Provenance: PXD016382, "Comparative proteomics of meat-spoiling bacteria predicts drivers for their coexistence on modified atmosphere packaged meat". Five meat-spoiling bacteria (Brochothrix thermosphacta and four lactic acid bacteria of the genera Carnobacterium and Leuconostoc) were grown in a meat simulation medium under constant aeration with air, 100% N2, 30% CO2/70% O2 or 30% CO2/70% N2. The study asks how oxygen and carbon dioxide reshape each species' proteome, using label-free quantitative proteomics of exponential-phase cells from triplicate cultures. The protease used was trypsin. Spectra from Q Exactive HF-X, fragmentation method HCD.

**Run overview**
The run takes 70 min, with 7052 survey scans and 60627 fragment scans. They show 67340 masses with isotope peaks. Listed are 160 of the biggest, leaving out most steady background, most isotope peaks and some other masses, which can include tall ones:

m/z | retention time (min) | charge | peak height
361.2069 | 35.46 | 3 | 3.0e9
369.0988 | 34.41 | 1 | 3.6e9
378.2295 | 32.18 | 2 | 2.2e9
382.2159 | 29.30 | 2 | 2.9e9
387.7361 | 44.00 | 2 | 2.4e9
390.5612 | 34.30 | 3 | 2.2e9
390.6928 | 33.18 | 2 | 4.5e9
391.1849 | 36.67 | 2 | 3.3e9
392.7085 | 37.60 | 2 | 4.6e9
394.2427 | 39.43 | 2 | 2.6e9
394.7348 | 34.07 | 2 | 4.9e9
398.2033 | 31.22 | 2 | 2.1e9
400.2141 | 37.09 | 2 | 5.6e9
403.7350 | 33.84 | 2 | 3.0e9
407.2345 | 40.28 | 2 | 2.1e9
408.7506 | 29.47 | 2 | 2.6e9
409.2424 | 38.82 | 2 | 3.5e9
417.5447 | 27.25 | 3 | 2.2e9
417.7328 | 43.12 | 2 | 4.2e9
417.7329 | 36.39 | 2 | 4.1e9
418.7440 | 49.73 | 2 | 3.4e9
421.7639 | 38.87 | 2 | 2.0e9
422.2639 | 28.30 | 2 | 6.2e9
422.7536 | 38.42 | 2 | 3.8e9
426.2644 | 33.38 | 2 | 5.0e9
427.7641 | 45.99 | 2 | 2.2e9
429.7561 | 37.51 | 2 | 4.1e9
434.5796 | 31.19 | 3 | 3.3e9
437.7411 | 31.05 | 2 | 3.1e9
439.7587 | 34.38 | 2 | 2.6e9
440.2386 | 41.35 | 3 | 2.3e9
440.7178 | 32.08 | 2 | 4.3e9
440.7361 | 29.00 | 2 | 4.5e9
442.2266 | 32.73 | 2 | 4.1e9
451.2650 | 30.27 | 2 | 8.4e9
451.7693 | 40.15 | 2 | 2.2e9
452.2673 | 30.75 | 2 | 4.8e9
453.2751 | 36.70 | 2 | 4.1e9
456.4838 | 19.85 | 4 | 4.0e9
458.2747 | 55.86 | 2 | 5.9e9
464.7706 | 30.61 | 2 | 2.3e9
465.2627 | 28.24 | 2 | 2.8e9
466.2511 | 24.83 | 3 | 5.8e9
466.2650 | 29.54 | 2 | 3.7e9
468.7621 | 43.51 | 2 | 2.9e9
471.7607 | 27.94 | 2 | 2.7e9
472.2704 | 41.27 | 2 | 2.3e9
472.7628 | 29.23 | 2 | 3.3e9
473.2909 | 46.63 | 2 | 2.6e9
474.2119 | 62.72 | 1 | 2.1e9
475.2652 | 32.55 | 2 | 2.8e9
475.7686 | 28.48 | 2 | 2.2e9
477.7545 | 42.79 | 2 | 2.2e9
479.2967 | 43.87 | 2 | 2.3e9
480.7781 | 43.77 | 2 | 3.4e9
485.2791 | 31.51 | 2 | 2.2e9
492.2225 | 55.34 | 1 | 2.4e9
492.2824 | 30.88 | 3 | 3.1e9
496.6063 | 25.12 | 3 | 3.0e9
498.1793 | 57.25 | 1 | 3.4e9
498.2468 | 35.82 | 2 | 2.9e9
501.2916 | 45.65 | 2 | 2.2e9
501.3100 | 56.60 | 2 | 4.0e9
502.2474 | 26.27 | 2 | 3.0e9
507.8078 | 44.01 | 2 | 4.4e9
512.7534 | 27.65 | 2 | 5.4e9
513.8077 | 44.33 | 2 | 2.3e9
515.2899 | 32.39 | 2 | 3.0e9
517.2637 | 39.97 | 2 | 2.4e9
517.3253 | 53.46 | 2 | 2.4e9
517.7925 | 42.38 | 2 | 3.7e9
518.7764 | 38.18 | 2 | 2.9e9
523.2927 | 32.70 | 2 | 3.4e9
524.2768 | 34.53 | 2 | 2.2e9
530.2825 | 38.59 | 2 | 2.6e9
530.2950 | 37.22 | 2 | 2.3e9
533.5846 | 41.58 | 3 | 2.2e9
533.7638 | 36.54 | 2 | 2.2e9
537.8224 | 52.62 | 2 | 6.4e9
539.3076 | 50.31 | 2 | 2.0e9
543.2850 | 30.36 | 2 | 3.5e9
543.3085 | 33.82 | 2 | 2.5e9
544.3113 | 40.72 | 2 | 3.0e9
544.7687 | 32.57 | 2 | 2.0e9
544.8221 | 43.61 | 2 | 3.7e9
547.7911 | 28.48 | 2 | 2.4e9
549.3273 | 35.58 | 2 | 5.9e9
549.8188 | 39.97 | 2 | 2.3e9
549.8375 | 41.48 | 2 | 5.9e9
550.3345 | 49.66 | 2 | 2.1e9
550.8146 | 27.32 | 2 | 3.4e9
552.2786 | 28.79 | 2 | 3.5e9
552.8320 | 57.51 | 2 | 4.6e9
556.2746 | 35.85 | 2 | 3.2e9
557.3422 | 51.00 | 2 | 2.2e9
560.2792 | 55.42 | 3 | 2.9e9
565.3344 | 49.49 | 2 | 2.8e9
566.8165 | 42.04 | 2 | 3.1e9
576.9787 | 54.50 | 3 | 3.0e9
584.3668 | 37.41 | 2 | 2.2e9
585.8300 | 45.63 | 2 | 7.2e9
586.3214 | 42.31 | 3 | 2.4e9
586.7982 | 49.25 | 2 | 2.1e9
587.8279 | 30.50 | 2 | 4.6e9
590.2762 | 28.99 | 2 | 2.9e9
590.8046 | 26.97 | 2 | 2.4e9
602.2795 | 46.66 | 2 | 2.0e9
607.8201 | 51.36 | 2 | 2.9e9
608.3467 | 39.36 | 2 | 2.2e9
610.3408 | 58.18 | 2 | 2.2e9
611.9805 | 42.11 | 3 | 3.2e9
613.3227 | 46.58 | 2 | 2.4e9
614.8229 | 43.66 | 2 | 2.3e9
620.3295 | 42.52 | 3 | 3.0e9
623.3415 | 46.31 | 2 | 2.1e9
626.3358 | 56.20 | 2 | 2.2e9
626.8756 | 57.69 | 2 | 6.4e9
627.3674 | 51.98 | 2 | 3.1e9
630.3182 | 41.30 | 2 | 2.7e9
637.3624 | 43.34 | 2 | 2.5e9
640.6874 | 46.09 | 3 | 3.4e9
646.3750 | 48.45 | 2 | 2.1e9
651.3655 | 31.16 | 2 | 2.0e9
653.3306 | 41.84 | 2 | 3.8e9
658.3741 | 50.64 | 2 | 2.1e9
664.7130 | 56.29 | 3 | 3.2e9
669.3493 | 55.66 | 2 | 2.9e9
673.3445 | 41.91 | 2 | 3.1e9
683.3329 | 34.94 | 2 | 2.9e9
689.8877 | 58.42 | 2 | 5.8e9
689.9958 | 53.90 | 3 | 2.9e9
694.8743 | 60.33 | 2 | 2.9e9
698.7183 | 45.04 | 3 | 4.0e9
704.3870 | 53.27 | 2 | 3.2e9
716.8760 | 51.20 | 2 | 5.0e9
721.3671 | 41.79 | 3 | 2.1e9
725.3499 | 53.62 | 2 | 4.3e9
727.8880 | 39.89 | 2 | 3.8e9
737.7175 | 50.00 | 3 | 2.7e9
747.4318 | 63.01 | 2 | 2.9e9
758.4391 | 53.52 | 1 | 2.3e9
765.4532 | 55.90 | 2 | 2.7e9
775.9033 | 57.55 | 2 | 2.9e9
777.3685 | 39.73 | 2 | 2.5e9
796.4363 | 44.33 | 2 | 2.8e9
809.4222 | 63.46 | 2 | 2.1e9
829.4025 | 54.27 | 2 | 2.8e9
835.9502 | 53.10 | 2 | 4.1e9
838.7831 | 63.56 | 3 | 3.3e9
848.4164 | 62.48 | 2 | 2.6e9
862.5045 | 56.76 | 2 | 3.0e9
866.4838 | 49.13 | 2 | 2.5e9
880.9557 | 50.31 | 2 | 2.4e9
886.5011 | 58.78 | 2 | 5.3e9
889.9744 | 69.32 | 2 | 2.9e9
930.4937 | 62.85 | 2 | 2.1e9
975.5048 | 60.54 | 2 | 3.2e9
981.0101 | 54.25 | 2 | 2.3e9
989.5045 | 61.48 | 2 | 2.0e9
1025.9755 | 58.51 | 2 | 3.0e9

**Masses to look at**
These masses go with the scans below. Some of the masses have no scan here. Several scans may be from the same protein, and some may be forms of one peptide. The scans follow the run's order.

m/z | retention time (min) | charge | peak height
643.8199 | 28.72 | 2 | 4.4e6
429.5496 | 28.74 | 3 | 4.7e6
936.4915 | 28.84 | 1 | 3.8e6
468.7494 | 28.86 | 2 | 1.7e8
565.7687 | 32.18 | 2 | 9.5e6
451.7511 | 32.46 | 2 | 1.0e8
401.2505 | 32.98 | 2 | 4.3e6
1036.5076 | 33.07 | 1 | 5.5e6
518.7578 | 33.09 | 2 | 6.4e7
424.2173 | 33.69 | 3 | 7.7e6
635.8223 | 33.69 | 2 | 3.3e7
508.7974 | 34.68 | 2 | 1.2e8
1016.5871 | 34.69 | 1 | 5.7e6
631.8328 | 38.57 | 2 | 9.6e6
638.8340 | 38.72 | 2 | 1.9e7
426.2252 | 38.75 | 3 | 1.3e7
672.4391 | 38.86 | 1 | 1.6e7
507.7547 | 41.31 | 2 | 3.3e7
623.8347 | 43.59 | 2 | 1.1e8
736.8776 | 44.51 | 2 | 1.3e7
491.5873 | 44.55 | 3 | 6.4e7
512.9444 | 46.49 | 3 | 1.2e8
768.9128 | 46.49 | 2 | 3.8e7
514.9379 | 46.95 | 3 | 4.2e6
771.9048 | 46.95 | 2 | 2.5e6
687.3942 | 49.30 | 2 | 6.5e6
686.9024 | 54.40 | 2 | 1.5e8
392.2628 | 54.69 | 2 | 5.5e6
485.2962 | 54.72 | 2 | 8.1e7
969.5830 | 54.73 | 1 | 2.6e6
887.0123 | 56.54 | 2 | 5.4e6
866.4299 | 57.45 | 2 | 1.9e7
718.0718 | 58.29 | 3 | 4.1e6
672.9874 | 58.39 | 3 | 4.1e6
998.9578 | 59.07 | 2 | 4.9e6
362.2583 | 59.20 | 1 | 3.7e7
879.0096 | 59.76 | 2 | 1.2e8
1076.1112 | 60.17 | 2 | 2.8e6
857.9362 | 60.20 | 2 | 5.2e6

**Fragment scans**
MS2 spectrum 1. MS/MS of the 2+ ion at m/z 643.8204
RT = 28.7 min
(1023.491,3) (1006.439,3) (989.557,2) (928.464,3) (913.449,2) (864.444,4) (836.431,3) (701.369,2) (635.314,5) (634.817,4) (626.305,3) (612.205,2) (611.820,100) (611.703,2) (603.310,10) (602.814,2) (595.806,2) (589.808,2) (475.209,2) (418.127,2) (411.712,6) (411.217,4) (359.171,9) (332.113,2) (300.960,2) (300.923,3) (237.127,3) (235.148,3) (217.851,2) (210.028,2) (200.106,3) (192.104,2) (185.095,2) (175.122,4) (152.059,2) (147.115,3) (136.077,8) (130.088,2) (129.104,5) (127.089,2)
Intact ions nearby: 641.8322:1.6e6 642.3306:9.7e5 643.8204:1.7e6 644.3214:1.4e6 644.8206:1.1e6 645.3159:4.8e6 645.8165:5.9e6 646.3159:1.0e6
What each peak is: y(1) +R 175.122, y(8) 928.464, b(3) +RSD 359.171, b(7) 701.369, p-H2O^2+ 634.817, immonium Y 136.077, p-H2O^2+ iso1 635.314
Matches:
* RSDGATLYM[+15.9949]TR (90%)

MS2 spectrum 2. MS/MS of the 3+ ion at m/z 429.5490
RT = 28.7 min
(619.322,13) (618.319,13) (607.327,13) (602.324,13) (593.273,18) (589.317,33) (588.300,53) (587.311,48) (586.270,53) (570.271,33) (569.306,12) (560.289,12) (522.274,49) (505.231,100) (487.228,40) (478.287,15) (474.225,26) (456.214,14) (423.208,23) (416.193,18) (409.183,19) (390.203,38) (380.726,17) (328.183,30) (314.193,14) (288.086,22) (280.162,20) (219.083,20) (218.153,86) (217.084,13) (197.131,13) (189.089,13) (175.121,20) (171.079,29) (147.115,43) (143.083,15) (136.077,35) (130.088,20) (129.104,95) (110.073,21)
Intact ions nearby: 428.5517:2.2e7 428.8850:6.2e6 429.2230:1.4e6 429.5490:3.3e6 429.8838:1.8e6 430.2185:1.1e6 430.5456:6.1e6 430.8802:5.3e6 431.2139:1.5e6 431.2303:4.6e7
What each peak is: y(1) +R 175.121, y(3) +M[+15.9949]T 423.208, y(4) +Y 586.270, b(4) 416.193, b(5) +A 487.228, y(4)-CH4SO 522.274, y(8)-NH3^2+ 456.214, b(6)-H2O 570.271, immonium Y 136.077
Matches:
* RSDGATLYM[+15.9949]TR (99%)

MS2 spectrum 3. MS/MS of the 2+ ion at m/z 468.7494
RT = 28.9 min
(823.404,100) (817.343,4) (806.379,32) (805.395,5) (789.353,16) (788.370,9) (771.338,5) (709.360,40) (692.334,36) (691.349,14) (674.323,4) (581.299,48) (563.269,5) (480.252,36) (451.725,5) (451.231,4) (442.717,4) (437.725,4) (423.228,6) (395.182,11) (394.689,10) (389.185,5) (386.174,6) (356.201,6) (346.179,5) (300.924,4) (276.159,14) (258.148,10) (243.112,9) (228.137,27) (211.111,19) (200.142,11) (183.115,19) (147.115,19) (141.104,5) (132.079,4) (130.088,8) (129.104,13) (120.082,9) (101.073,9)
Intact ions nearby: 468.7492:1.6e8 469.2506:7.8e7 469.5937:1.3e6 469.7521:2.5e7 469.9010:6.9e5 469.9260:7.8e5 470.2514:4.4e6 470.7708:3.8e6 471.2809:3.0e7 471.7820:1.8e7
What each peak is: y(1) +K 147.115, y(2) +E 276.159, y(3) +F 423.228, y(4) +G 480.252, y(5) +T 581.299, y(6) +Q 709.360, y(7) +N 823.404, b(2) +IN 228.137, b(3) +Q 356.201, y(1)-H2O 129.104, y(1)-NH3 130.088, y(2)-H2O 258.148, y(6)-H2O 691.349, y(6)-NH3 692.334, y(6)-H2O^2+ 346.179, y(7)-H2O 805.395, y(7)-NH3 806.379, b(2)-NH3 211.111, a(2) 200.142, internal-NQ 243.112, immonium Q 101.073, immonium F 120.082
Matches:
* INQTGFEK (99%)

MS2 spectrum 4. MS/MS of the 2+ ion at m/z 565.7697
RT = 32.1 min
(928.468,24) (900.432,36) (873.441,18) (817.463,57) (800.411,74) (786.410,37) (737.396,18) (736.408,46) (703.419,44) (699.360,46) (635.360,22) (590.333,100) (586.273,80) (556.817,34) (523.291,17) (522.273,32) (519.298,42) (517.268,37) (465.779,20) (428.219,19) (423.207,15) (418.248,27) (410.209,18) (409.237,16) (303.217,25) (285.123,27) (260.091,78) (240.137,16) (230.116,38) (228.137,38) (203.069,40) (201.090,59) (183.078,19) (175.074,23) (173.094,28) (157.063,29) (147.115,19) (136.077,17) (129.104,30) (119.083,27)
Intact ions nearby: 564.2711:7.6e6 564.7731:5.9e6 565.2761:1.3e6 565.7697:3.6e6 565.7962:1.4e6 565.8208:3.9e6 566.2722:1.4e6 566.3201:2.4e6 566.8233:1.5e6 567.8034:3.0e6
Against scan 2, this peptide measures about 156.10 Da lighter. Shared peaks include scan 2's y(3) and y(4). Moved by the same mass: scan 2's b(4) to 260.091 (b(3) here).
What each peak is: y(3) +M[+15.9949]TR 423.207, y(4) +Y 586.273, y(5) +L 699.360, y(6) +T 800.411, y(8) +GA 928.468, b(2) +SD 203.069, b(3) +G 260.091, y(4)-CH4SO 522.273, y(5)-CH4SO 635.360, y(6)-CH4SO 736.408, a(2) 175.074, internal-GAT 230.116, immonium Y 136.077
Matches:
* SDGATLYM[+15.9949]TR (99%)

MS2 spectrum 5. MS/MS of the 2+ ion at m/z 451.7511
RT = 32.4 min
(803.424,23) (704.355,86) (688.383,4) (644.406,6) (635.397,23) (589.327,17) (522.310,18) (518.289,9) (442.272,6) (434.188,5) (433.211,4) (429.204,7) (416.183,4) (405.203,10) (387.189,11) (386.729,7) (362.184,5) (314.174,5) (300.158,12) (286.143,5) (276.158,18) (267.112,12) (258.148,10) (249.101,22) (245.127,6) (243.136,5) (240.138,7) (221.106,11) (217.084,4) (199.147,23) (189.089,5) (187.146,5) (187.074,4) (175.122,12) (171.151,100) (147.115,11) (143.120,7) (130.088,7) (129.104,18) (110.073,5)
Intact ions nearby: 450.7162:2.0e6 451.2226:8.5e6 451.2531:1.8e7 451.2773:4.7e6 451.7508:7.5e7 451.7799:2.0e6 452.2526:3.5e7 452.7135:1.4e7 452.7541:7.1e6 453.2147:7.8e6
What each peak is: y(1) +K 147.115, y(2) +E 276.158, y(3) +E 405.203, y(4) +L 518.289, y(5) +A 589.327, y(6) +D 704.355, y(7) +V 803.424, b(2) +VV 199.147, b(3) +D 314.174, y(1)-H2O 129.104, y(1)-NH3 130.088, y(2)-H2O 258.148, y(3)-H2O 387.189, a(2) 171.151, internal-DA 187.074, internal-LE 243.136, internal-VDA 286.143, internal-DAL 300.158, internal-DALE 429.204
Matches:
* VVDALEEK (99%)

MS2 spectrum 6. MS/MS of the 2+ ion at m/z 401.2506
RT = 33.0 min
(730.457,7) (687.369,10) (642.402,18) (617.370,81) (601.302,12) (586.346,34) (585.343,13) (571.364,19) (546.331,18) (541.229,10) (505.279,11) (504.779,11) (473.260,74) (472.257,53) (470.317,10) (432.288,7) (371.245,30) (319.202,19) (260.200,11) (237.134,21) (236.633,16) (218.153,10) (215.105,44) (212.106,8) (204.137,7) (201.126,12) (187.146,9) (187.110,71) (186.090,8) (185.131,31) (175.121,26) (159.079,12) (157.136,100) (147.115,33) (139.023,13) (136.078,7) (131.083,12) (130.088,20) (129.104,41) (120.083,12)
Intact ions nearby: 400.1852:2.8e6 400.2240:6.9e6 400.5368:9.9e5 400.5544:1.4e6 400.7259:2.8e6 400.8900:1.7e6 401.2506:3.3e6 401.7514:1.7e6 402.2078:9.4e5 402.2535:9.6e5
What each peak is: y(1) +K 147.115, y(2) +A 218.153, y(3) +T 319.202, y(4) +I 432.288, y(5) +N 546.331, y(6) +A 617.370, y(7) +L 730.457, b(2) +AL 185.131, y(1)-H2O 129.104, y(1)-NH3 130.088, y(2)-NH3 201.126, a(2) 157.136
Matches:
* ALANITAK (99%)

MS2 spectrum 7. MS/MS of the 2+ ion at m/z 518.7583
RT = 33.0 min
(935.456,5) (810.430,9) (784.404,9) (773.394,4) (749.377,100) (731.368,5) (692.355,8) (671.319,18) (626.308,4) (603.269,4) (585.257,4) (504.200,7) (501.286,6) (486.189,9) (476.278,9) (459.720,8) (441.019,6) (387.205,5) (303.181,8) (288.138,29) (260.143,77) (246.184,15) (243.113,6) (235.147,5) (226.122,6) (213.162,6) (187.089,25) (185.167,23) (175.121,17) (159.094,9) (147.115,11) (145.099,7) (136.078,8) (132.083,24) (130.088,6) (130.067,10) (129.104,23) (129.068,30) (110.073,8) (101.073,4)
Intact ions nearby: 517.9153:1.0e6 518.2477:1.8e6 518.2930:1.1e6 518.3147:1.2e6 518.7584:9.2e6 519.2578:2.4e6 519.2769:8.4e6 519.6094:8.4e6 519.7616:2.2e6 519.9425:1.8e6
What each peak is: y(1) +K 147.115, y(2) +V 246.184, y(4) +TE 476.278, y(6) +SE 692.355, y(7) +G 749.377, y(8) +W 935.456, b(2) +TW 288.138, y(1)-H2O 129.104, y(1)-NH3 130.088, y(7)-H2O 731.368, y(8)-NH3^2+ 459.720, a(2) 260.143, immonium W 159.094
Matches:
* TWGSETEVK (99%)

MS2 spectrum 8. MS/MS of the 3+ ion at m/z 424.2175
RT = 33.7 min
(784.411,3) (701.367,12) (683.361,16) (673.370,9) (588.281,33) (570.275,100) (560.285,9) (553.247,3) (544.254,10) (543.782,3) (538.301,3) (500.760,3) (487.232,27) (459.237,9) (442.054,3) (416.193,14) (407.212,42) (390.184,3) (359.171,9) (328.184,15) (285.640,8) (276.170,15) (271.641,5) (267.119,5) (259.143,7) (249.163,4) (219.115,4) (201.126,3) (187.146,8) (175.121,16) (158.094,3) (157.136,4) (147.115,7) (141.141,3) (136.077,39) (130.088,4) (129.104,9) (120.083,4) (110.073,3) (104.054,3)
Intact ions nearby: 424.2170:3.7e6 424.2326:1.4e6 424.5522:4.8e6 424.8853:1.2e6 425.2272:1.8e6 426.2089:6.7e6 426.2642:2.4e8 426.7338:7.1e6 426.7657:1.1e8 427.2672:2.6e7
Compared with scan 2, this peptide measures about 15.99 Da lighter. The peaks in common include scan 2's b(4), b(5) and y(1). Shifted by that mass: scan 2's y(3) to 407.212, y(4) to 570.275.
What each peak is: y(1) +R 175.121, y(2) +T 276.170, y(3) +M 407.212, y(4) +Y 570.275, y(4)^2+ 285.640, y(5) +L 683.361, y(6) +T 784.411, b(3) +RSD 359.171, b(4) +G 416.193, b(5) +A 487.232, b(6) +T 588.281, b(7) +L 701.367, y(1)-NH3 158.094, y(2)-NH3 259.143, y(3)-NH3 390.184, y(4)-NH3 553.247, a(5) 459.237, a(6) 560.285, a(7) 673.370, immonium M 104.054, immonium Y 136.077
Matches:
* RSDGATLYMTR (99%)

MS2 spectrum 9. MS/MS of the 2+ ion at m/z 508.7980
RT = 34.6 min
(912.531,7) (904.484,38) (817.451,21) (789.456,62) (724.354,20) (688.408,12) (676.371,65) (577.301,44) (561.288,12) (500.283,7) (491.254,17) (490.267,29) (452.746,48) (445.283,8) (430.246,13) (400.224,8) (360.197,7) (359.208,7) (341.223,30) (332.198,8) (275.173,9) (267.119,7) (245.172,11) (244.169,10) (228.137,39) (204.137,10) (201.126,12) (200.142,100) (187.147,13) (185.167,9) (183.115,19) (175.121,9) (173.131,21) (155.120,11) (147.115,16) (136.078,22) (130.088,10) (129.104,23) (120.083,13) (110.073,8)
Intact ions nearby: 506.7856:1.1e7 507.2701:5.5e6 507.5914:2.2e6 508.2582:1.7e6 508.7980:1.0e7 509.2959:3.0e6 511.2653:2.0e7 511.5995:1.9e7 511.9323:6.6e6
What each peak is: y(1) +K 147.115, y(3) +GA 275.173, y(5) +SQ 490.267, y(6) +S 577.301, y(7) +V 676.371, y(8) +L 789.456, b(2) +NL 228.137, b(3) +L 341.223, y(1)-H2O 129.104, y(1)-NH3 130.088, y(2)-NH3 201.126, a(2) 200.142, p-NH3^2+ 500.283
Matches:
* NLLVSSQGAK (99%)

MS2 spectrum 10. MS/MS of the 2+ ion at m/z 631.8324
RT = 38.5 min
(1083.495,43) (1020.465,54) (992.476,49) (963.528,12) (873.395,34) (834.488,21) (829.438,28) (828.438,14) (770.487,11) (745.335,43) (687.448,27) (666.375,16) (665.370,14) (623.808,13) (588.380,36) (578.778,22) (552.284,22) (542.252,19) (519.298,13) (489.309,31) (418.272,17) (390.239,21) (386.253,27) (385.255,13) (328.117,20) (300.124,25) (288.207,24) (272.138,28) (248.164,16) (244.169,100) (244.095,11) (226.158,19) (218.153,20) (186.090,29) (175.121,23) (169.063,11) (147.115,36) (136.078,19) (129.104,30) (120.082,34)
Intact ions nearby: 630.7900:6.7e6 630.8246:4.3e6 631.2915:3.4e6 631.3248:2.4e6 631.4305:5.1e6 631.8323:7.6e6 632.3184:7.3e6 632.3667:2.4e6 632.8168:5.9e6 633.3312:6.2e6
What each peak is: y(1) +K 147.115, y(2) +A 218.153, y(4) +SL 418.272, y(5) +A 489.309, y(6) +V 588.380, y(7) +V 687.448, y(8) +M[+15.9949] 834.488, y(9) +E 963.528, b(2) +AN 186.090, y(1)-H2O 129.104, y(8)-CH4SO 770.487, b(2)-NH3 169.063, a(3) 272.138
Matches:
* ANNEM[+15.9949]VVASLAK (99%)
Probable second peptide in the scan: RDPNFDQFPK [z=2] - y(2) 244.169, y(4) 519.298, b(6) 745.335, b(7) 873.395, b(8) 1020.465

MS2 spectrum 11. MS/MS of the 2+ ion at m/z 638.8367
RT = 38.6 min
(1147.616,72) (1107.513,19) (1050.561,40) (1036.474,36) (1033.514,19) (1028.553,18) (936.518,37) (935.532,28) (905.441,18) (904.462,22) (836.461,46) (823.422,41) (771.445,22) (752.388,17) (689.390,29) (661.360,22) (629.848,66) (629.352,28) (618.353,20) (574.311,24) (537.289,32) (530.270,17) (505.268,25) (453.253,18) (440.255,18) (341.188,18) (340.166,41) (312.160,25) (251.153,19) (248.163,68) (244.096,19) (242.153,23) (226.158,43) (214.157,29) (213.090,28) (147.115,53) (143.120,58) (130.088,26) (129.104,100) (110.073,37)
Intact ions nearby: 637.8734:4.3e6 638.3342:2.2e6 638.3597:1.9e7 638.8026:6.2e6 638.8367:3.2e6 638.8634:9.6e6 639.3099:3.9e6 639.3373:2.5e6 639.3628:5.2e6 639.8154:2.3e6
What each peak is: y(1) +K 147.115, y(6) 752.388, y(7) +A 823.422, y(8) +L 936.518, y(9)^2+ +H 537.289, b(3) +TTH 340.166, b(4) +L 453.253, y(1)-H2O 129.104, y(1)-NH3 130.088, immonium H 110.073
Matches:
* TTHLAAFMQQK at M+1 (85%)
* another sequence or form (15%)
Probable second peptide in the scan: KPDVFAIQETK [z=2] - b(2) 226.158, y(2) 248.163, b(3) 341.188, b(4) 440.255, y(4) 505.268, y(5) 618.353, y(6) 689.390, b(7) 771.445, y(7) 836.461, y(8) 935.532, b(9) 1028.553, y(9) 1050.561, y(10) 1147.616

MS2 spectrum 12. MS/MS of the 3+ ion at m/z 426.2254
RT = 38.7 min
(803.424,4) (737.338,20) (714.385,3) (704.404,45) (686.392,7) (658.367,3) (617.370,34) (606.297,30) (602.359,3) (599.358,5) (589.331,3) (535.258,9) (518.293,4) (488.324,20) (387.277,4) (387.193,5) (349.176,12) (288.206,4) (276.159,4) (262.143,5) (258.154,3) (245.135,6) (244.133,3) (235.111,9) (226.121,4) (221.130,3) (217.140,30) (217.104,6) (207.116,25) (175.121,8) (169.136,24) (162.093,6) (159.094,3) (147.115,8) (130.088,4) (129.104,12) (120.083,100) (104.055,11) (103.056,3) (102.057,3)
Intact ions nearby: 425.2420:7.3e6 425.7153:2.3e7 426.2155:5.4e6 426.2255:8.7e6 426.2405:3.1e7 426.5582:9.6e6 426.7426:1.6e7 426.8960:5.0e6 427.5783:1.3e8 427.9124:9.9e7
Compared with scan 5, the neutral mass is about 374.17 Da heavier. Recurring here: scan 5's y(1), y(2), y(5) and y(7).
What each peak is: y(1) +K 147.115, y(2) +E 276.159, y(5) +ALE 589.331, y(7) +VD 803.424, y(1)-NH3 130.088, y(3)-H2O 387.193, immonium M 104.055
Matches:
* MDKVVDALEEK (90%)

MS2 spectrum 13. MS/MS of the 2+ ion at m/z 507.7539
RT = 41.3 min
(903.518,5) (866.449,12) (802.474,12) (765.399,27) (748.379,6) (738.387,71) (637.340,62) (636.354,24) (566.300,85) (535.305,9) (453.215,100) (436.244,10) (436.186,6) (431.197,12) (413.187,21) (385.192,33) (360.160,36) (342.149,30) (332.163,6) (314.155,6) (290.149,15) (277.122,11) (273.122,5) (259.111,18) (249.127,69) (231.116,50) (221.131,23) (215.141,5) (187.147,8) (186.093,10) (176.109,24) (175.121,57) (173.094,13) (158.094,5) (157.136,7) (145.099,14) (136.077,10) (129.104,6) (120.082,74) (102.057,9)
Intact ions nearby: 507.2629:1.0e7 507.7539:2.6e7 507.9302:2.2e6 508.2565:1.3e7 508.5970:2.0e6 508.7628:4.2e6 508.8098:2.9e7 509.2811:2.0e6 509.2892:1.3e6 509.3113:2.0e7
What each peak is: y(1) +R 175.121, y(2) +D 290.149, y(3) +Y 453.215, y(4) +I 566.300, y(5) +A 637.340, y(6) +T 738.387, b(2) +EF 277.122, y(1)-NH3 158.094, y(2)-NH3 273.122, y(3)-NH3 436.186, b(2)-H2O 259.111, b(3)-H2O 360.160, b(4)-H2O 431.197, a(1) 102.057, a(2) 249.127, internal-TA-CO 145.099, internal-TA 173.094, immonium F 120.082, immonium Y 136.077
Matches:
* EFTAIYDR (99%)
Probable second peptide in the scan: FTETVFNR [z=2] - y(4) 535.305, y(5) 636.354, y(6) 765.399, y(7) 866.449

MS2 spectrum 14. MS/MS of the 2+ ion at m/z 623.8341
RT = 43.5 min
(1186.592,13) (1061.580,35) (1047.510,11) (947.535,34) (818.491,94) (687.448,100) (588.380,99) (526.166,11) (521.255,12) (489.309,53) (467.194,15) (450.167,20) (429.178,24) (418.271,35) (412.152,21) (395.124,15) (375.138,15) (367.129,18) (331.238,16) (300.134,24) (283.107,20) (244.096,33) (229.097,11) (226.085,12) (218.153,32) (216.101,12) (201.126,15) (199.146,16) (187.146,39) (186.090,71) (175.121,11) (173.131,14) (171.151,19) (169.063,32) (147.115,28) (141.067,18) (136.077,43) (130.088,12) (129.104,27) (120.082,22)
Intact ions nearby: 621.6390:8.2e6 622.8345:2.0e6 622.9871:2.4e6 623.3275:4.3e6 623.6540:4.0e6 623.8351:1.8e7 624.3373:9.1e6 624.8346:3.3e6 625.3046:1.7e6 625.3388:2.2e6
Against scan 10, the neutral mass is about 16.00 Da lighter. The peaks in common include scan 10's b(2), y(1), y(2), y(4), y(5), y(6) and y(7). Shifted by that mass: scan 10's y(8) to 818.491, y(9) to 947.535.
What each peak is: y(1) +K 147.115, y(2) +A 218.153, y(3) +L 331.238, y(4) +S 418.271, y(5) +A 489.309, y(6) +V 588.380, y(7) +V 687.448, y(8) +M 818.491, y(9) +E 947.535, y(10) +N 1061.580, b(2) +AN 186.090, b(3) +N 300.134, b(4) +E 429.178, y(1)-H2O 129.104, y(1)-NH3 130.088, y(2)-NH3 201.126, b(2)-NH3 169.063, b(3)-NH3 283.107, b(4)-NH3 412.152, internal-VV-CO 171.151, internal-VV 199.146, internal-NE-CO 216.101, internal-NE-H2O 226.085, internal-NN 229.097, internal-NE 244.096, internal-NEM 375.138
Matches:
* ANNEMVVASLAK (99%)

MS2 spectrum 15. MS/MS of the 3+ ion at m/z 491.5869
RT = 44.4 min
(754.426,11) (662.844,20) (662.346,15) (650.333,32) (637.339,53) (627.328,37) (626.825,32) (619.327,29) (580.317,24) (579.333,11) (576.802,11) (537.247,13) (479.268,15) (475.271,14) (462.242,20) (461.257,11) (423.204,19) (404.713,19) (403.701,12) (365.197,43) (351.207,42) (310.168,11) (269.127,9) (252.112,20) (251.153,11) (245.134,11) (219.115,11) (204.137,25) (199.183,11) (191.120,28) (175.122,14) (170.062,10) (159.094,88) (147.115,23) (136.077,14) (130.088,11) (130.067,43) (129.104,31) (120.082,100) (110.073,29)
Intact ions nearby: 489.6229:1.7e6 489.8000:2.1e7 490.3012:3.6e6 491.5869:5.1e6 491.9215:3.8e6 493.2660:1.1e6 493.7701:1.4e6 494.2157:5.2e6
What each peak is: y(1) +K 147.115, y(2) +G 204.137, y(3) +F 351.207, y(4) +Q 479.268, y(5) +T 580.317, y(6) +G 637.339, b(3) +INH 365.197, b(6) +LGD 650.333, y(1)-H2O 129.104, y(1)-NH3 130.088, y(4)-NH3 462.242, y(6)-H2O 619.327, y(6)-H2O^2+ 310.168, y(7)-NH3^2+ 403.701, b(4)-NH3 461.257, internal-HL 251.153, internal-NH 252.112, internal-HLGD 423.204, immonium H 110.073, immonium F 120.082, immonium W 159.094
Matches:
* INHLGDWGTQFGK (99%)

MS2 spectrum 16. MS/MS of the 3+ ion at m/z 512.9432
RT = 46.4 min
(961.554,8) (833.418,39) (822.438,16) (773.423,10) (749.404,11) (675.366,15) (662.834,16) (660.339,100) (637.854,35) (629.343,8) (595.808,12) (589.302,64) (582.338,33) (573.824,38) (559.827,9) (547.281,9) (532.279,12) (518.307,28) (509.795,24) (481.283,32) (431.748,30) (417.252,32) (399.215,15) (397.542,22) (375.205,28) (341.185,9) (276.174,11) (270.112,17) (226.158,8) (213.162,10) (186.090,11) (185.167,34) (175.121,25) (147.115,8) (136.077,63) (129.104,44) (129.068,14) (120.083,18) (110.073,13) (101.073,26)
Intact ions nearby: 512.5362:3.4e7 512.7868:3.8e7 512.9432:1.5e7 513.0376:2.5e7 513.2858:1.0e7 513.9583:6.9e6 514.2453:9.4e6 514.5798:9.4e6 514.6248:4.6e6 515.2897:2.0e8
What each peak is: y(1) +K 147.115, y(7) 833.418, y(11)^2+ 662.834, b(2) +VL 213.162, y(1)-H2O 129.104, y(5)-H2O 589.302, a(2) 185.167, immonium F 120.083
Matches:
* VLTDFKPEEISMK (90%)

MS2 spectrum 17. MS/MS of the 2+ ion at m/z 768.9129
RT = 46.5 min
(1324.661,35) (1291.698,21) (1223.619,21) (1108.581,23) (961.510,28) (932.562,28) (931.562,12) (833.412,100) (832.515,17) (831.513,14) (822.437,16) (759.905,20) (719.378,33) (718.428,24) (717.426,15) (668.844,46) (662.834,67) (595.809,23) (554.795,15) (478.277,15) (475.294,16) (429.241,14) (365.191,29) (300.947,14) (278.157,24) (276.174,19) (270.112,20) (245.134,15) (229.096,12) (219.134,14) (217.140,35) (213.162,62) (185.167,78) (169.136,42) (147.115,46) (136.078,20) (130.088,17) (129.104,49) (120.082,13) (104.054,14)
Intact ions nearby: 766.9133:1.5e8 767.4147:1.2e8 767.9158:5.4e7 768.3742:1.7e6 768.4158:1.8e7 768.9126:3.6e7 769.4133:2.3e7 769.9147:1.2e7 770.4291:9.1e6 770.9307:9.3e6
Same neutral mass as scan 16, in a different charge state and at about the same time. Shared peaks include that scan's b(2), y(1), y(7) and y(11)^2+.
What each peak is: y(1) +K 147.115, y(2) +M 278.157, y(3) +S 365.191, y(4) +I 478.277, y(7) +PEE 833.412, y(8) +K 961.510, y(9) +F 1108.581, y(9)^2+ 554.795, y(10) +D 1223.619, y(11) +T 1324.661, y(11)^2+ 662.834, y(12)^2+ +L 719.378, b(2) +VL 213.162, b(4) +TD 429.241, y(1)-H2O 129.104, y(1)-NH3 130.088, a(2) 185.167, p-H2O^2+ 759.905, internal-FK 276.174, immonium M 104.054, immonium F 120.082
Matches:
* VLTDFKPEEISMK (99%)

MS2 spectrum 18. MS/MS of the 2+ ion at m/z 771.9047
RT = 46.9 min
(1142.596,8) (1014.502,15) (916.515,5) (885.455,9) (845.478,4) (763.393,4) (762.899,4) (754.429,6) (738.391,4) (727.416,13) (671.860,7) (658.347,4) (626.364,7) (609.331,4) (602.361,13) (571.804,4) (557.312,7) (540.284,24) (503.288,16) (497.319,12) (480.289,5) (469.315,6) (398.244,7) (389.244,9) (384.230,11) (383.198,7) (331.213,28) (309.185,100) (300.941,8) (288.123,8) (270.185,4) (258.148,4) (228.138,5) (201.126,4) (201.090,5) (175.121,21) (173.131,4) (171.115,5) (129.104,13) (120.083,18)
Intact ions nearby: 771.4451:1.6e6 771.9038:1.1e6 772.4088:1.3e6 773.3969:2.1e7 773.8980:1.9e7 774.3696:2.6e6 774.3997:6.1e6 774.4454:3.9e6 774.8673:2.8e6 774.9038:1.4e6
What each peak is: y(1) +R 175.121, y(6) 738.391, y(7) +F 885.455, y(8) +E 1014.502, y(9) +K 1142.596, y(9)^2+ 571.804, y(11)^2+ +SL 671.860, b(2) +AE 201.090, b(3) +S 288.123, b(6) +LKE 658.347, b(4)-H2O 383.198, p-H2O^2+ 762.899, p-NH3^2+ 763.393, immonium F 120.083
Matches:
* AESLKEFTAIYDR (99%)

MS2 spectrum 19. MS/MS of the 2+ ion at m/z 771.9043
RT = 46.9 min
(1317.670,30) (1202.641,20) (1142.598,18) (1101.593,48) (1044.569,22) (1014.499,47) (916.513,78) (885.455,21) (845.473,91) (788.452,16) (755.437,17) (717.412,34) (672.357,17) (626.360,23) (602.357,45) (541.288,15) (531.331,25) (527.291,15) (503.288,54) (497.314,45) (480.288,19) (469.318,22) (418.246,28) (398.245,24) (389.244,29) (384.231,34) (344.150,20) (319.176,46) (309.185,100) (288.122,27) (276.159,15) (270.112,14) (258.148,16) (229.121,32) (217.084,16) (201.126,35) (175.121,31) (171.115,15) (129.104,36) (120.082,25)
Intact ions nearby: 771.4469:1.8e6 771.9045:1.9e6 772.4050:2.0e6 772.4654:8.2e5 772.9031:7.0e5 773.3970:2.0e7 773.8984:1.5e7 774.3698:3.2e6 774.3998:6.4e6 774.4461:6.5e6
The same precursor as scan 18 and at about the same time. Recurring here: that scan's b(3), y(1), y(7), y(8) and y(9).
What each peak is: y(1) +R 175.121, y(7) 885.455, y(8) +E 1014.499, y(9) +K 1142.598, b(3) +AES 288.122, b(3)-H2O 270.112, immonium F 120.082
Matches:
* AESLKEFTAIYDR (90%)

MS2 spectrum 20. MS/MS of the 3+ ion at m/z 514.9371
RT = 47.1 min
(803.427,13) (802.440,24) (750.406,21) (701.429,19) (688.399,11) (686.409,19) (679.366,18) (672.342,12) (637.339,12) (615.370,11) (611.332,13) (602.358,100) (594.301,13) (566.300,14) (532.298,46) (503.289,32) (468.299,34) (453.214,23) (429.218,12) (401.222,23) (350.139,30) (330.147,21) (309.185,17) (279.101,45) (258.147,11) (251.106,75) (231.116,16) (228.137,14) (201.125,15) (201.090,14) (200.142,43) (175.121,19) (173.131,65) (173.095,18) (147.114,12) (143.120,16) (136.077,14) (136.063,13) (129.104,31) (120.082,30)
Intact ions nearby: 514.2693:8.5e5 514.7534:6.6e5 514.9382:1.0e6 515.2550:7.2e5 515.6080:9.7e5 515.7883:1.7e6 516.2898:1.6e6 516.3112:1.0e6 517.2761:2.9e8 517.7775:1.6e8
Relative to scan 13, the neutral mass is about 528.30 Da heavier. The peaks in common include scan 13's y(1), y(3), y(4) and y(5).
What each peak is: y(1) +R 175.121, y(3) +YD 453.214, y(4) +I 566.300, y(5) +A 637.339, b(2) +AE 201.090, a(2) 173.095, immonium F 120.082, immonium Y 136.077
Matches:
* AESLKEFTAIYDR (90%)

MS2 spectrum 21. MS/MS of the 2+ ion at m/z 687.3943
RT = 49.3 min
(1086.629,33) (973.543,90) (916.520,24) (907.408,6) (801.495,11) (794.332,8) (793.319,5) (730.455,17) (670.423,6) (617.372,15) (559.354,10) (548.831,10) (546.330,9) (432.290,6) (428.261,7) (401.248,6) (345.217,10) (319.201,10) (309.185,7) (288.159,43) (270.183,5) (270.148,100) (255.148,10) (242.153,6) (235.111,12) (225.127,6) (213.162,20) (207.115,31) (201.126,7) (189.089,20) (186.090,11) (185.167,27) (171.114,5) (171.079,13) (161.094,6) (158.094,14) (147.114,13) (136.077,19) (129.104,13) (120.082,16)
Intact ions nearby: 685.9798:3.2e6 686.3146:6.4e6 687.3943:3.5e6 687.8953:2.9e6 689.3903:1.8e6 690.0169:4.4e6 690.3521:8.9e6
Relative to scan 6, the neutral mass is about 572.29 Da heavier. The peaks in common include scan 6's y(1), y(3), y(4), y(5), y(6) and y(7).
What each peak is: y(1) +K 147.114, y(3) +TA 319.201, y(4) +I 432.290, y(5) +N 546.330, y(6) +A 617.372, y(7) +L 730.455, y(8) +A 801.495, y(8)^2+ 401.248, y(9) +N[+0.9840] 916.520, y(10) +G 973.543, y(11) +I 1086.629, b(2) +ST 189.089, b(3) +V 288.159, y(1)-H2O 129.104, y(2)-NH3 201.126, b(2)-H2O 171.079, b(3)-H2O 270.148, a(2) 161.094, internal-AN-CO 158.094, internal-IG 171.114, internal-VI-CO 185.167, internal-AN 186.090, internal-VI 213.162, internal-VIG 270.183
Matches:
* STVIGN[+0.9840]ALANITAK (99%)

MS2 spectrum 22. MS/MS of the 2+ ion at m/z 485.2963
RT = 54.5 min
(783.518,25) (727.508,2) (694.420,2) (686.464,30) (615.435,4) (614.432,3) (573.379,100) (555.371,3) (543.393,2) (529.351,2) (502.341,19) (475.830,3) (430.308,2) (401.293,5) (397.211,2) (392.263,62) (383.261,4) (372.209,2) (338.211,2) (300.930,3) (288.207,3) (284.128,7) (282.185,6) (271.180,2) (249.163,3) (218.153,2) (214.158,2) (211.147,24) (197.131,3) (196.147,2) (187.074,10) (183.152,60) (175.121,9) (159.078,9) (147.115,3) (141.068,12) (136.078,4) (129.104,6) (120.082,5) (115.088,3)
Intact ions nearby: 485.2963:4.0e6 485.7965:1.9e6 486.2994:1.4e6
What each peak is: y(1) +R 175.121, y(2) +L 288.207, y(3) +L 401.293, y(4) +T 502.341, y(5) +A 573.379, y(6) +I 686.464, y(7) +P 783.518, y(7)^2+ 392.263, b(2) +AD 187.074, b(3) +P 284.128, b(4) +I 397.211, y(2)-NH3 271.180, y(5)-H2O 555.371, y(7)-H2O^2+ 383.261, a(2) 159.078, internal-PI-CO 183.152, internal-PI 211.147, internal-PIA 282.185
Matches:
* ADPIATLLR (99%)

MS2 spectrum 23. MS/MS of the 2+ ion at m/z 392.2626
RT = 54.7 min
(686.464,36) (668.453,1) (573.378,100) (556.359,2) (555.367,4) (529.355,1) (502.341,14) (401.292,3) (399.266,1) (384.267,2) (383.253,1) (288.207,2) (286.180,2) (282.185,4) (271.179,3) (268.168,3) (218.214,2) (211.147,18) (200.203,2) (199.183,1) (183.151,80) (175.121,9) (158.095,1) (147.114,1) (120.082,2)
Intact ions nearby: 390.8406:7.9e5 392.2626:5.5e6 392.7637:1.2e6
Relative to scan 22, this peptide measures about 186.07 Da lighter. The two peak together, so the shorter may have broken off the longer in the ion source. The peaks in common include that scan's y(1), y(2), y(3), y(4), y(5) and y(6). Moved by the same mass: that scan's b(4) to 211.147 (b(2) here).
What each peak is: y(1) +R 175.121, y(2) +L 288.207, y(3) +L 401.292, y(4) +T 502.341, y(5) +A 573.378, y(6) +I 686.464, b(2) +PI 211.147, b(3) +A 282.185, y(1)-NH3 158.095, y(2)-NH3 271.179, y(3)-NH3 384.267, y(5)-H2O 555.367, y(6)-H2O 668.453, a(2) 183.151, p-H2O^2+ 383.253, internal-IAT-H2O 268.168, internal-IAT 286.180, internal-IATL 399.266
Matches:
* PIATLLR (99%)

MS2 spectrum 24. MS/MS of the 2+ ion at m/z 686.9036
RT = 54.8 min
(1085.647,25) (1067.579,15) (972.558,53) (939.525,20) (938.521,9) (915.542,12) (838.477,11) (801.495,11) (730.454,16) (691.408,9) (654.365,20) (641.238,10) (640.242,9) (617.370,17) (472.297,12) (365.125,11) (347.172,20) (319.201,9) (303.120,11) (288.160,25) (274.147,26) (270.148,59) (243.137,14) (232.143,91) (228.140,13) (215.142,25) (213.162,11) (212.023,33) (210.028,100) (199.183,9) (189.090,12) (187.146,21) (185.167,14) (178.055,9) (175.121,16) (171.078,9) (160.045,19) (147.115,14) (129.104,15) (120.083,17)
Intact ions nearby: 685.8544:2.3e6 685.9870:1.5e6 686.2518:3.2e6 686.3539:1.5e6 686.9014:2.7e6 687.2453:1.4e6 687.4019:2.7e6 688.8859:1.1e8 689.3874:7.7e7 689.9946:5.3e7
Against scan 21, the neutral mass is about 0.98 Da lighter. The peaks in common include that scan's b(2), b(3), y(1), y(3), y(6), y(7) and y(8). Shifted by that mass: scan 21's y(9) to 915.542, y(10) to 972.558, y(11) to 1085.647.
What each peak is: y(1) +K 147.115, y(3) +TA 319.201, y(6) +ANI 617.370, y(7) +L 730.454, y(8) +A 801.495, y(9) +N 915.542, y(10) +G 972.558, y(11) +I 1085.647, b(2) +ST 189.090, b(3) +V 288.160, y(1)-H2O 129.104, b(2)-H2O 171.078, b(3)-H2O 270.148
Matches:
* STVIGNALANITAK (99%)

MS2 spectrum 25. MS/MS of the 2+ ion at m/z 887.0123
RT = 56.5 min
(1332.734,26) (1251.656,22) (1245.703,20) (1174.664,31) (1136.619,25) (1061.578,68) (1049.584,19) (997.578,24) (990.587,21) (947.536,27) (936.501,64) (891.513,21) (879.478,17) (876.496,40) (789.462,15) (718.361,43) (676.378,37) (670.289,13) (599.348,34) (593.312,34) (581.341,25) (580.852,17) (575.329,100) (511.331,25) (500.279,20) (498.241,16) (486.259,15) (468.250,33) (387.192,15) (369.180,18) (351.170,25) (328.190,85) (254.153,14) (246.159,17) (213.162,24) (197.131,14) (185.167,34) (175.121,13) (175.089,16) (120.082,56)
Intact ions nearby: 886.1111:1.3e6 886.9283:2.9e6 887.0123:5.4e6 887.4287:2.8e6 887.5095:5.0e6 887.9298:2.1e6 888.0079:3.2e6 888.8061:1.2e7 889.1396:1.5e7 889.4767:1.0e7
What each peak is: y(5) 575.329, y(6) +T 676.378, y(7) +L 789.462, y(8) +S 876.496, y(9) +A 947.536, y(10) +N 1061.578, y(11) +I 1174.664, y(12) +A 1245.703, y(13) +S 1332.734, b(2) +IV 213.162, b(3) +D 328.190, b(6) +LSA 599.348, y(5)-CH4SO 511.331, y(10)-CH4SO 997.578, b(6)-H2O 581.341, a(2) 185.167, internal-DLSA 387.192
Matches:
* IVDLSAINASLTPAM[+15.9949]IK (90%)

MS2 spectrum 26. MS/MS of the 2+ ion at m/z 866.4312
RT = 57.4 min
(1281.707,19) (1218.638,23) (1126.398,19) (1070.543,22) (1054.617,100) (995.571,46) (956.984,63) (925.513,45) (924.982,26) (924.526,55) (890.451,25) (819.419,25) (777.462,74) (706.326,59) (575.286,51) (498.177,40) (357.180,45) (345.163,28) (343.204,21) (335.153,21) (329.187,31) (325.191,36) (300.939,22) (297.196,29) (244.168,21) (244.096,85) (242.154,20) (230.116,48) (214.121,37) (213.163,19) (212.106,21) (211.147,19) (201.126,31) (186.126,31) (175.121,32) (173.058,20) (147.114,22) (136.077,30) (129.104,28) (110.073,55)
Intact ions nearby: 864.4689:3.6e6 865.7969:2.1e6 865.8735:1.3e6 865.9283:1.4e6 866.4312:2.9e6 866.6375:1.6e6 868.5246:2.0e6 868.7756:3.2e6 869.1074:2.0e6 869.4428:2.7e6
What each peak is: y(1) +K 147.114, y(7) 777.462, y(8) +F 924.526, y(9) +A 995.571, y(1)-H2O 129.104, y(2)-NH3 201.126
Matches:
* SSEM[+15.9949]GDLAFPTFTLAK at M+1 (75%)
* another sequence or form (25%)

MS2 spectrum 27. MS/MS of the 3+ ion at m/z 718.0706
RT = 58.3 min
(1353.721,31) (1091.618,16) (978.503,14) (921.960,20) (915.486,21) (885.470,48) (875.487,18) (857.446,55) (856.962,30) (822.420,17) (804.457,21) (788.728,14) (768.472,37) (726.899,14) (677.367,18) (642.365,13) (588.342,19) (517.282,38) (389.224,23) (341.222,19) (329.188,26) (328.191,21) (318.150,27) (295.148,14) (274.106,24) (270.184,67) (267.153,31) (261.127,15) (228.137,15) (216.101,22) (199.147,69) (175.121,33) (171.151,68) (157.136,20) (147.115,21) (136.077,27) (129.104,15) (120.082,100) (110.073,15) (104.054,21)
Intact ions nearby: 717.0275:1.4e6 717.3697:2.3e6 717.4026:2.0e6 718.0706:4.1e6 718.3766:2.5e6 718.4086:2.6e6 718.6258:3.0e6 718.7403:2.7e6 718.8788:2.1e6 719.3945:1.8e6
What each peak is: y(1) +K 147.115, y(6) 588.342, y(10) 1091.618, y(12) +N[+0.9840]F 1353.721, y(12)^2+ 677.367, y(13)^2+ +V 726.899, y(15)^2+ +PY 856.962, y(16)^2+ +G 885.470, b(2) +VV 199.147, b(3) +A 270.184, y(1)-H2O 129.104, a(2) 171.151, internal-PY 261.127, internal-FF-CO 267.153, internal-FF 295.148, internal-GPY 318.150, internal-VAIG 341.222, immonium F 120.082, immonium Y 136.077
Matches:
* VVAIGPYVN[+0.9840]FFLDKPVTSGK (90%)

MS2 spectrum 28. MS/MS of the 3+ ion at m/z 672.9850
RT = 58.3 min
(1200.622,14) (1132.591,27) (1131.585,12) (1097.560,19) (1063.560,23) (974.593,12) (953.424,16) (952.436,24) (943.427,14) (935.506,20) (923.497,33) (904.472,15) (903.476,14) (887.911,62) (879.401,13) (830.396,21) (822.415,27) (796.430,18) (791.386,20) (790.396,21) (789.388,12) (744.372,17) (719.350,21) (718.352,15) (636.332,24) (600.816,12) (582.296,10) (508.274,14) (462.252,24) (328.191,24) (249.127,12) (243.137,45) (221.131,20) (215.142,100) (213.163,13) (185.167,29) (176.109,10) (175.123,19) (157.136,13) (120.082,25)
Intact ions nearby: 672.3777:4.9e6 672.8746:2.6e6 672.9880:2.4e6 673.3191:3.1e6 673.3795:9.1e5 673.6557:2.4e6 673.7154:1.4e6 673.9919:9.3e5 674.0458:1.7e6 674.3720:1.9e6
What each peak is: y(1) +R 175.123, y(3) +WF 508.274, y(4) +Q 636.332, y(5) +W 822.415, y(6) +L 935.506, y(7) +Q 1063.560, y(8) +H 1200.622, y(8)^2+ 600.816, y(11)^2+ +SEA 744.372, y(13)^2+ +GD 830.396, y(14)^2+ +D 887.911, y(15)^2+ +E 952.436, b(2) +LE 243.137, y(14)-NH3^2+ 879.401, y(15)-H2O^2+ 943.427, a(2) 215.142, immonium F 120.082
Matches:
* LEDGDSEAHQLWQWFR (99%)

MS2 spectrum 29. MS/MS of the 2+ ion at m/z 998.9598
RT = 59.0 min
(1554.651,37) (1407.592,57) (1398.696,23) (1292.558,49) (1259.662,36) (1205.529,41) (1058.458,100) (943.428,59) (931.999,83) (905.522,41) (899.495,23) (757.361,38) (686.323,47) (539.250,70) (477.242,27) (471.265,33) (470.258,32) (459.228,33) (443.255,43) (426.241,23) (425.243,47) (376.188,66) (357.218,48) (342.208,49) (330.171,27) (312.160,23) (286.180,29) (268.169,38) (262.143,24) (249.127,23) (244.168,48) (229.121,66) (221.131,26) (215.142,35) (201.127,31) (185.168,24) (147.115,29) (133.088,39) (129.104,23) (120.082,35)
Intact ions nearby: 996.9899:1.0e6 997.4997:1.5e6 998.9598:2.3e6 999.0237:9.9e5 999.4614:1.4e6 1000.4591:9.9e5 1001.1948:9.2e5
What each peak is: y(1) +K 147.115, y(2) +D 262.143, y(3) +N 376.188, y(4) +Y 539.250, y(5) +F 686.323, y(6) +A 757.361, y(8) +GE 943.428, y(9) +N[+0.9840] 1058.458, y(10) +F 1205.529, y(11) +S 1292.558, y(12) +D 1407.592, y(13) +F 1554.651, b(2) +LD 229.121, b(3) +I 342.208, b(4) +T 443.255, y(1)-H2O 129.104, b(4)-H2O 425.243, a(2) 201.127, internal-IT 215.142, internal-TF-CO 221.131, internal-TF 249.127, internal-DIT-H2O 312.160, internal-DIT 330.171, internal-DITF 477.242, immonium F 120.082
Matches:
* LDITFDSFN[+0.9840]GEAFYNDK (99%)

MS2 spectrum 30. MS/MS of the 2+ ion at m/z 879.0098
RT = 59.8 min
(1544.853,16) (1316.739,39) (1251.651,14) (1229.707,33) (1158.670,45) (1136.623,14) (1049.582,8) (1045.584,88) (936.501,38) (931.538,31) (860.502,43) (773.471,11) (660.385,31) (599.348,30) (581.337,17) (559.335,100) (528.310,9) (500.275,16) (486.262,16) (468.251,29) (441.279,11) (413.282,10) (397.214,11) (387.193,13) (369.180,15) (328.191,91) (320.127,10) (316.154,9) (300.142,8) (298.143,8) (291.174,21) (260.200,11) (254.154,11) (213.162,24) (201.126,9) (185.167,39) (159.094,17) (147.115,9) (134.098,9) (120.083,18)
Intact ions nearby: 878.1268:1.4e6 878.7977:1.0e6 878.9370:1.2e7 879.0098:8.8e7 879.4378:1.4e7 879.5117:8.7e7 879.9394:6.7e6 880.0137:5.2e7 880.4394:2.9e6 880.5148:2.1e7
Relative to scan 25, this peptide measures about 16.00 Da lighter. The peaks in common include scan 25's b(2), b(3) and b(6). Shifted by that mass: scan 25's y(5) to 559.335, y(6) to 660.385, y(7) to 773.471, y(8) to 860.502, y(9) to 931.538.
What each peak is: y(1) +K 147.115, y(2) +I 260.200, y(5) +PAM 559.335, y(6) +T 660.385, y(7) +L 773.471, y(8) +S 860.502, y(9) +A 931.538, y(10) +N 1045.584, y(11) +I 1158.670, y(12) +A 1229.707, y(13) +S 1316.739, y(15) +DL 1544.853, b(2) +IV 213.162, b(3) +D 328.191, b(4) +L 441.279, b(5) +S 528.310, b(6) +A 599.348, b(6)-H2O 581.337, a(2) 185.167, a(4) 413.282, internal-LS 201.126, internal-DLS-H2O 298.143, internal-PAM 300.142, internal-DLS 316.154, internal-DLSA 387.193
Matches:
* IVDLSAINASLTPAMIK (99%)
Probable second peptide in the scan: DGFWDSLGSQAAYIAR [z=2] - b(3) 320.127, y(9) 936.501, y(10) 1049.582, y(11) 1136.623, y(12) 1251.651

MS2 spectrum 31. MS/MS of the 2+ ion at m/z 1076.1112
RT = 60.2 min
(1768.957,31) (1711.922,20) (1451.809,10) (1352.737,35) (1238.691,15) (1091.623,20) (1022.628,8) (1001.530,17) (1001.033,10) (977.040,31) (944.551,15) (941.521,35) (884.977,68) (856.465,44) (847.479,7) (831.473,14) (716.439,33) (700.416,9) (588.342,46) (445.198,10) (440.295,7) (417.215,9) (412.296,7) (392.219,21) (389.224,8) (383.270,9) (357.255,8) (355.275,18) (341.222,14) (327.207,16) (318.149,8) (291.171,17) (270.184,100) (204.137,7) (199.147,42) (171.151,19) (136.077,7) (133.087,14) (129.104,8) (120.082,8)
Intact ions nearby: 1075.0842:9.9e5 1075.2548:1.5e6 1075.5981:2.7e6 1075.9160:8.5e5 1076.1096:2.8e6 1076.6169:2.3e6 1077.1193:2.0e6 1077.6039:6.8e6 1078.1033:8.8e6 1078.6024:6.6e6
Relative to scan 27, this peptide measures about 0.98 Da lighter. Shared peaks include that scan's b(2), b(3), y(6) and y(10). Shifted by that mass, divided by the ion's charge: that scan's y(12) to 1352.737, y(15)^2+ to 856.465, y(16)^2+ to 884.977.
What each peak is: y(2) +GK 204.137, y(3) +S 291.171, y(4) +T 392.219, y(6) +PV 588.342, y(7) +K 716.439, y(8) +D 831.473, y(9) +L 944.551, y(10) +F 1091.623, y(11) +F 1238.691, y(12) +N 1352.737, y(13) +V 1451.809, y(15) +PY 1711.922, y(15)^2+ 856.465, y(16) +G 1768.957, y(16)^2+ 884.977, y(17)^2+ +I 941.521, y(18)^2+ +A 977.040, b(2) +VV 199.147, b(3) +A 270.184, b(4) +I 383.270, b(5) +G 440.295, b(7) +PY 700.416, y(1)-H2O 129.104, a(2) 171.151, a(4) 355.275, a(5) 412.296, internal-GPY 318.149, internal-VAIG 341.222, immonium F 120.082, immonium Y 136.077
Matches:
* VVAIGPYVNFFLDKPVTSGK (99%)

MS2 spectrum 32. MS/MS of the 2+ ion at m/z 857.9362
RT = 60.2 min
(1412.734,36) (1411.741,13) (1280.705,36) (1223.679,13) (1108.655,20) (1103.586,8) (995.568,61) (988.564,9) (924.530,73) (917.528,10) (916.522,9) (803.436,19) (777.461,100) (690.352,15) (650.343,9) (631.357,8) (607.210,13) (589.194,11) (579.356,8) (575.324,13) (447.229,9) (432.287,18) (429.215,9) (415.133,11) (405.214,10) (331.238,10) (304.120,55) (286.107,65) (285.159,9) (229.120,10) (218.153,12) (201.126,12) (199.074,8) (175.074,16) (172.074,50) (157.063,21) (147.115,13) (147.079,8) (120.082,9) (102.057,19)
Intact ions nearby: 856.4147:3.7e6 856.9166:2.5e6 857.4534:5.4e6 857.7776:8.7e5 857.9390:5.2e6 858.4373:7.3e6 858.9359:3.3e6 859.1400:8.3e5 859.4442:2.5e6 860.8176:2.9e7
What each peak is: y(1) +K 147.115, y(2) +A 218.153, y(3) +L 331.238, y(4) +T 432.287, y(5) +F 579.356, y(7) +PT 777.461, y(8) +F 924.530, y(9) +A 995.568, y(10) +L 1108.655, y(11) +D 1223.679, y(12) +G 1280.705, y(13) +M 1411.741, b(2) +SS 175.074, b(3) +E 304.120, b(6) +MGD 607.210, y(2)-NH3 201.126, b(2)-H2O 157.063, b(3)-H2O 286.107, b(6)-H2O 589.194, a(2) 147.079, internal-DL 229.120, internal-DLAF 447.229, internal-PTFTLA 631.357, immonium E 102.057, immonium F 120.082
Matches:
* SSEMGDLAFPTFTLAK (99%)

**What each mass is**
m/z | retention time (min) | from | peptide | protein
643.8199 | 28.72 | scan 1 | RSDGATLYM[+15.9949]TR | argS
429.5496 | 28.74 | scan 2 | RSDGATLYM[+15.9949]TR | argS
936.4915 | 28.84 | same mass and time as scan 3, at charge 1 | INQTGFEK | argS
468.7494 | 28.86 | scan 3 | INQTGFEK | argS
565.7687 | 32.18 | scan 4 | SDGATLYM[+15.9949]TR | argS
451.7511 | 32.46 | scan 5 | VVDALEEK | argS
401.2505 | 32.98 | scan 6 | ALANITAK | argS
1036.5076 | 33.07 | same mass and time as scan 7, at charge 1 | TWGSETEVK | argS
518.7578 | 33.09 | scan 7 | TWGSETEVK | argS
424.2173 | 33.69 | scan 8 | RSDGATLYMTR | argS
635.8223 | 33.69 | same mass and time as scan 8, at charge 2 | RSDGATLYMTR | argS
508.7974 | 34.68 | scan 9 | NLLVSSQGAK | argS
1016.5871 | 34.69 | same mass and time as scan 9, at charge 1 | NLLVSSQGAK | argS
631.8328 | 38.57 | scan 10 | ANNEM[+15.9949]VVASLAK | argS
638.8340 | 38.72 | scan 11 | TTHLAAFMQQK at M+1 | RsmF rRNA methyltransferase first C-terminal domain-containing protein (A0AB35G068)
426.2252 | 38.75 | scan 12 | MDKVVDALEEK | argS
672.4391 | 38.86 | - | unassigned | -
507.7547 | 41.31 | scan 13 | EFTAIYDR | argS
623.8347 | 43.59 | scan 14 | ANNEMVVASLAK | argS
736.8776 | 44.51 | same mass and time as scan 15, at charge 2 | INHLGDWGTQFGK | argS
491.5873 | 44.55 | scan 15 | INHLGDWGTQFGK | argS
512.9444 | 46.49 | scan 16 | VLTDFKPEEISMK | argS
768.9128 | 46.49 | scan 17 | VLTDFKPEEISMK | argS
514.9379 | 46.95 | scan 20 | AESLKEFTAIYDR | argS
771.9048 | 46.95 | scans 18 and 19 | AESLKEFTAIYDR | argS
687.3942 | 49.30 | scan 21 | STVIGN[+0.9840]ALANITAK | argS
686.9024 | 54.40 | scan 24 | STVIGNALANITAK | argS
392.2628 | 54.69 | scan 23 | PIATLLR | argS
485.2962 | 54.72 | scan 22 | ADPIATLLR | argS
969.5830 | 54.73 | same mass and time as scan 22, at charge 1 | ADPIATLLR | argS
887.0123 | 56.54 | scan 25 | IVDLSAINASLTPAM[+15.9949]IK | argS
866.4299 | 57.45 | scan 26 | SSEM[+15.9949]GDLAFPTFTLAK at M+1 (uncertain) | argS, if the peptide is right
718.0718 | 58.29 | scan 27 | VVAIGPYVN[+0.9840]FFLDKPVTSGK | argS
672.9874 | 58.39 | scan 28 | LEDGDSEAHQLWQWFR | argS
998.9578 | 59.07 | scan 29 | LDITFDSFN[+0.9840]GEAFYNDK | argS
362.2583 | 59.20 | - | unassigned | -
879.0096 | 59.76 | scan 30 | IVDLSAINASLTPAMIK | argS
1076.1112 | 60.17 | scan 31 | VVAIGPYVNFFLDKPVTSGK | argS
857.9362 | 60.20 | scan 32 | SSEMGDLAFPTFTLAK | argS

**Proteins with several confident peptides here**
- Scans 1, 2, 3, 4, 5, 6, 7, 8, 9, 10, 12, 13, 14, 15, 16, 17, 18, 19, 20, 21, 22, 23, 24, 25, 27, 28, 29, 30, 31 and 32: 21 peptides of Arginine--tRNA ligase (argS, A0ABS7V4N9). These scans cover residues 2-26, 32-47, 64-91, 134-147, 155-167, 174-191 and 217-311 of its 563 residues. Scan 26 may belong here too.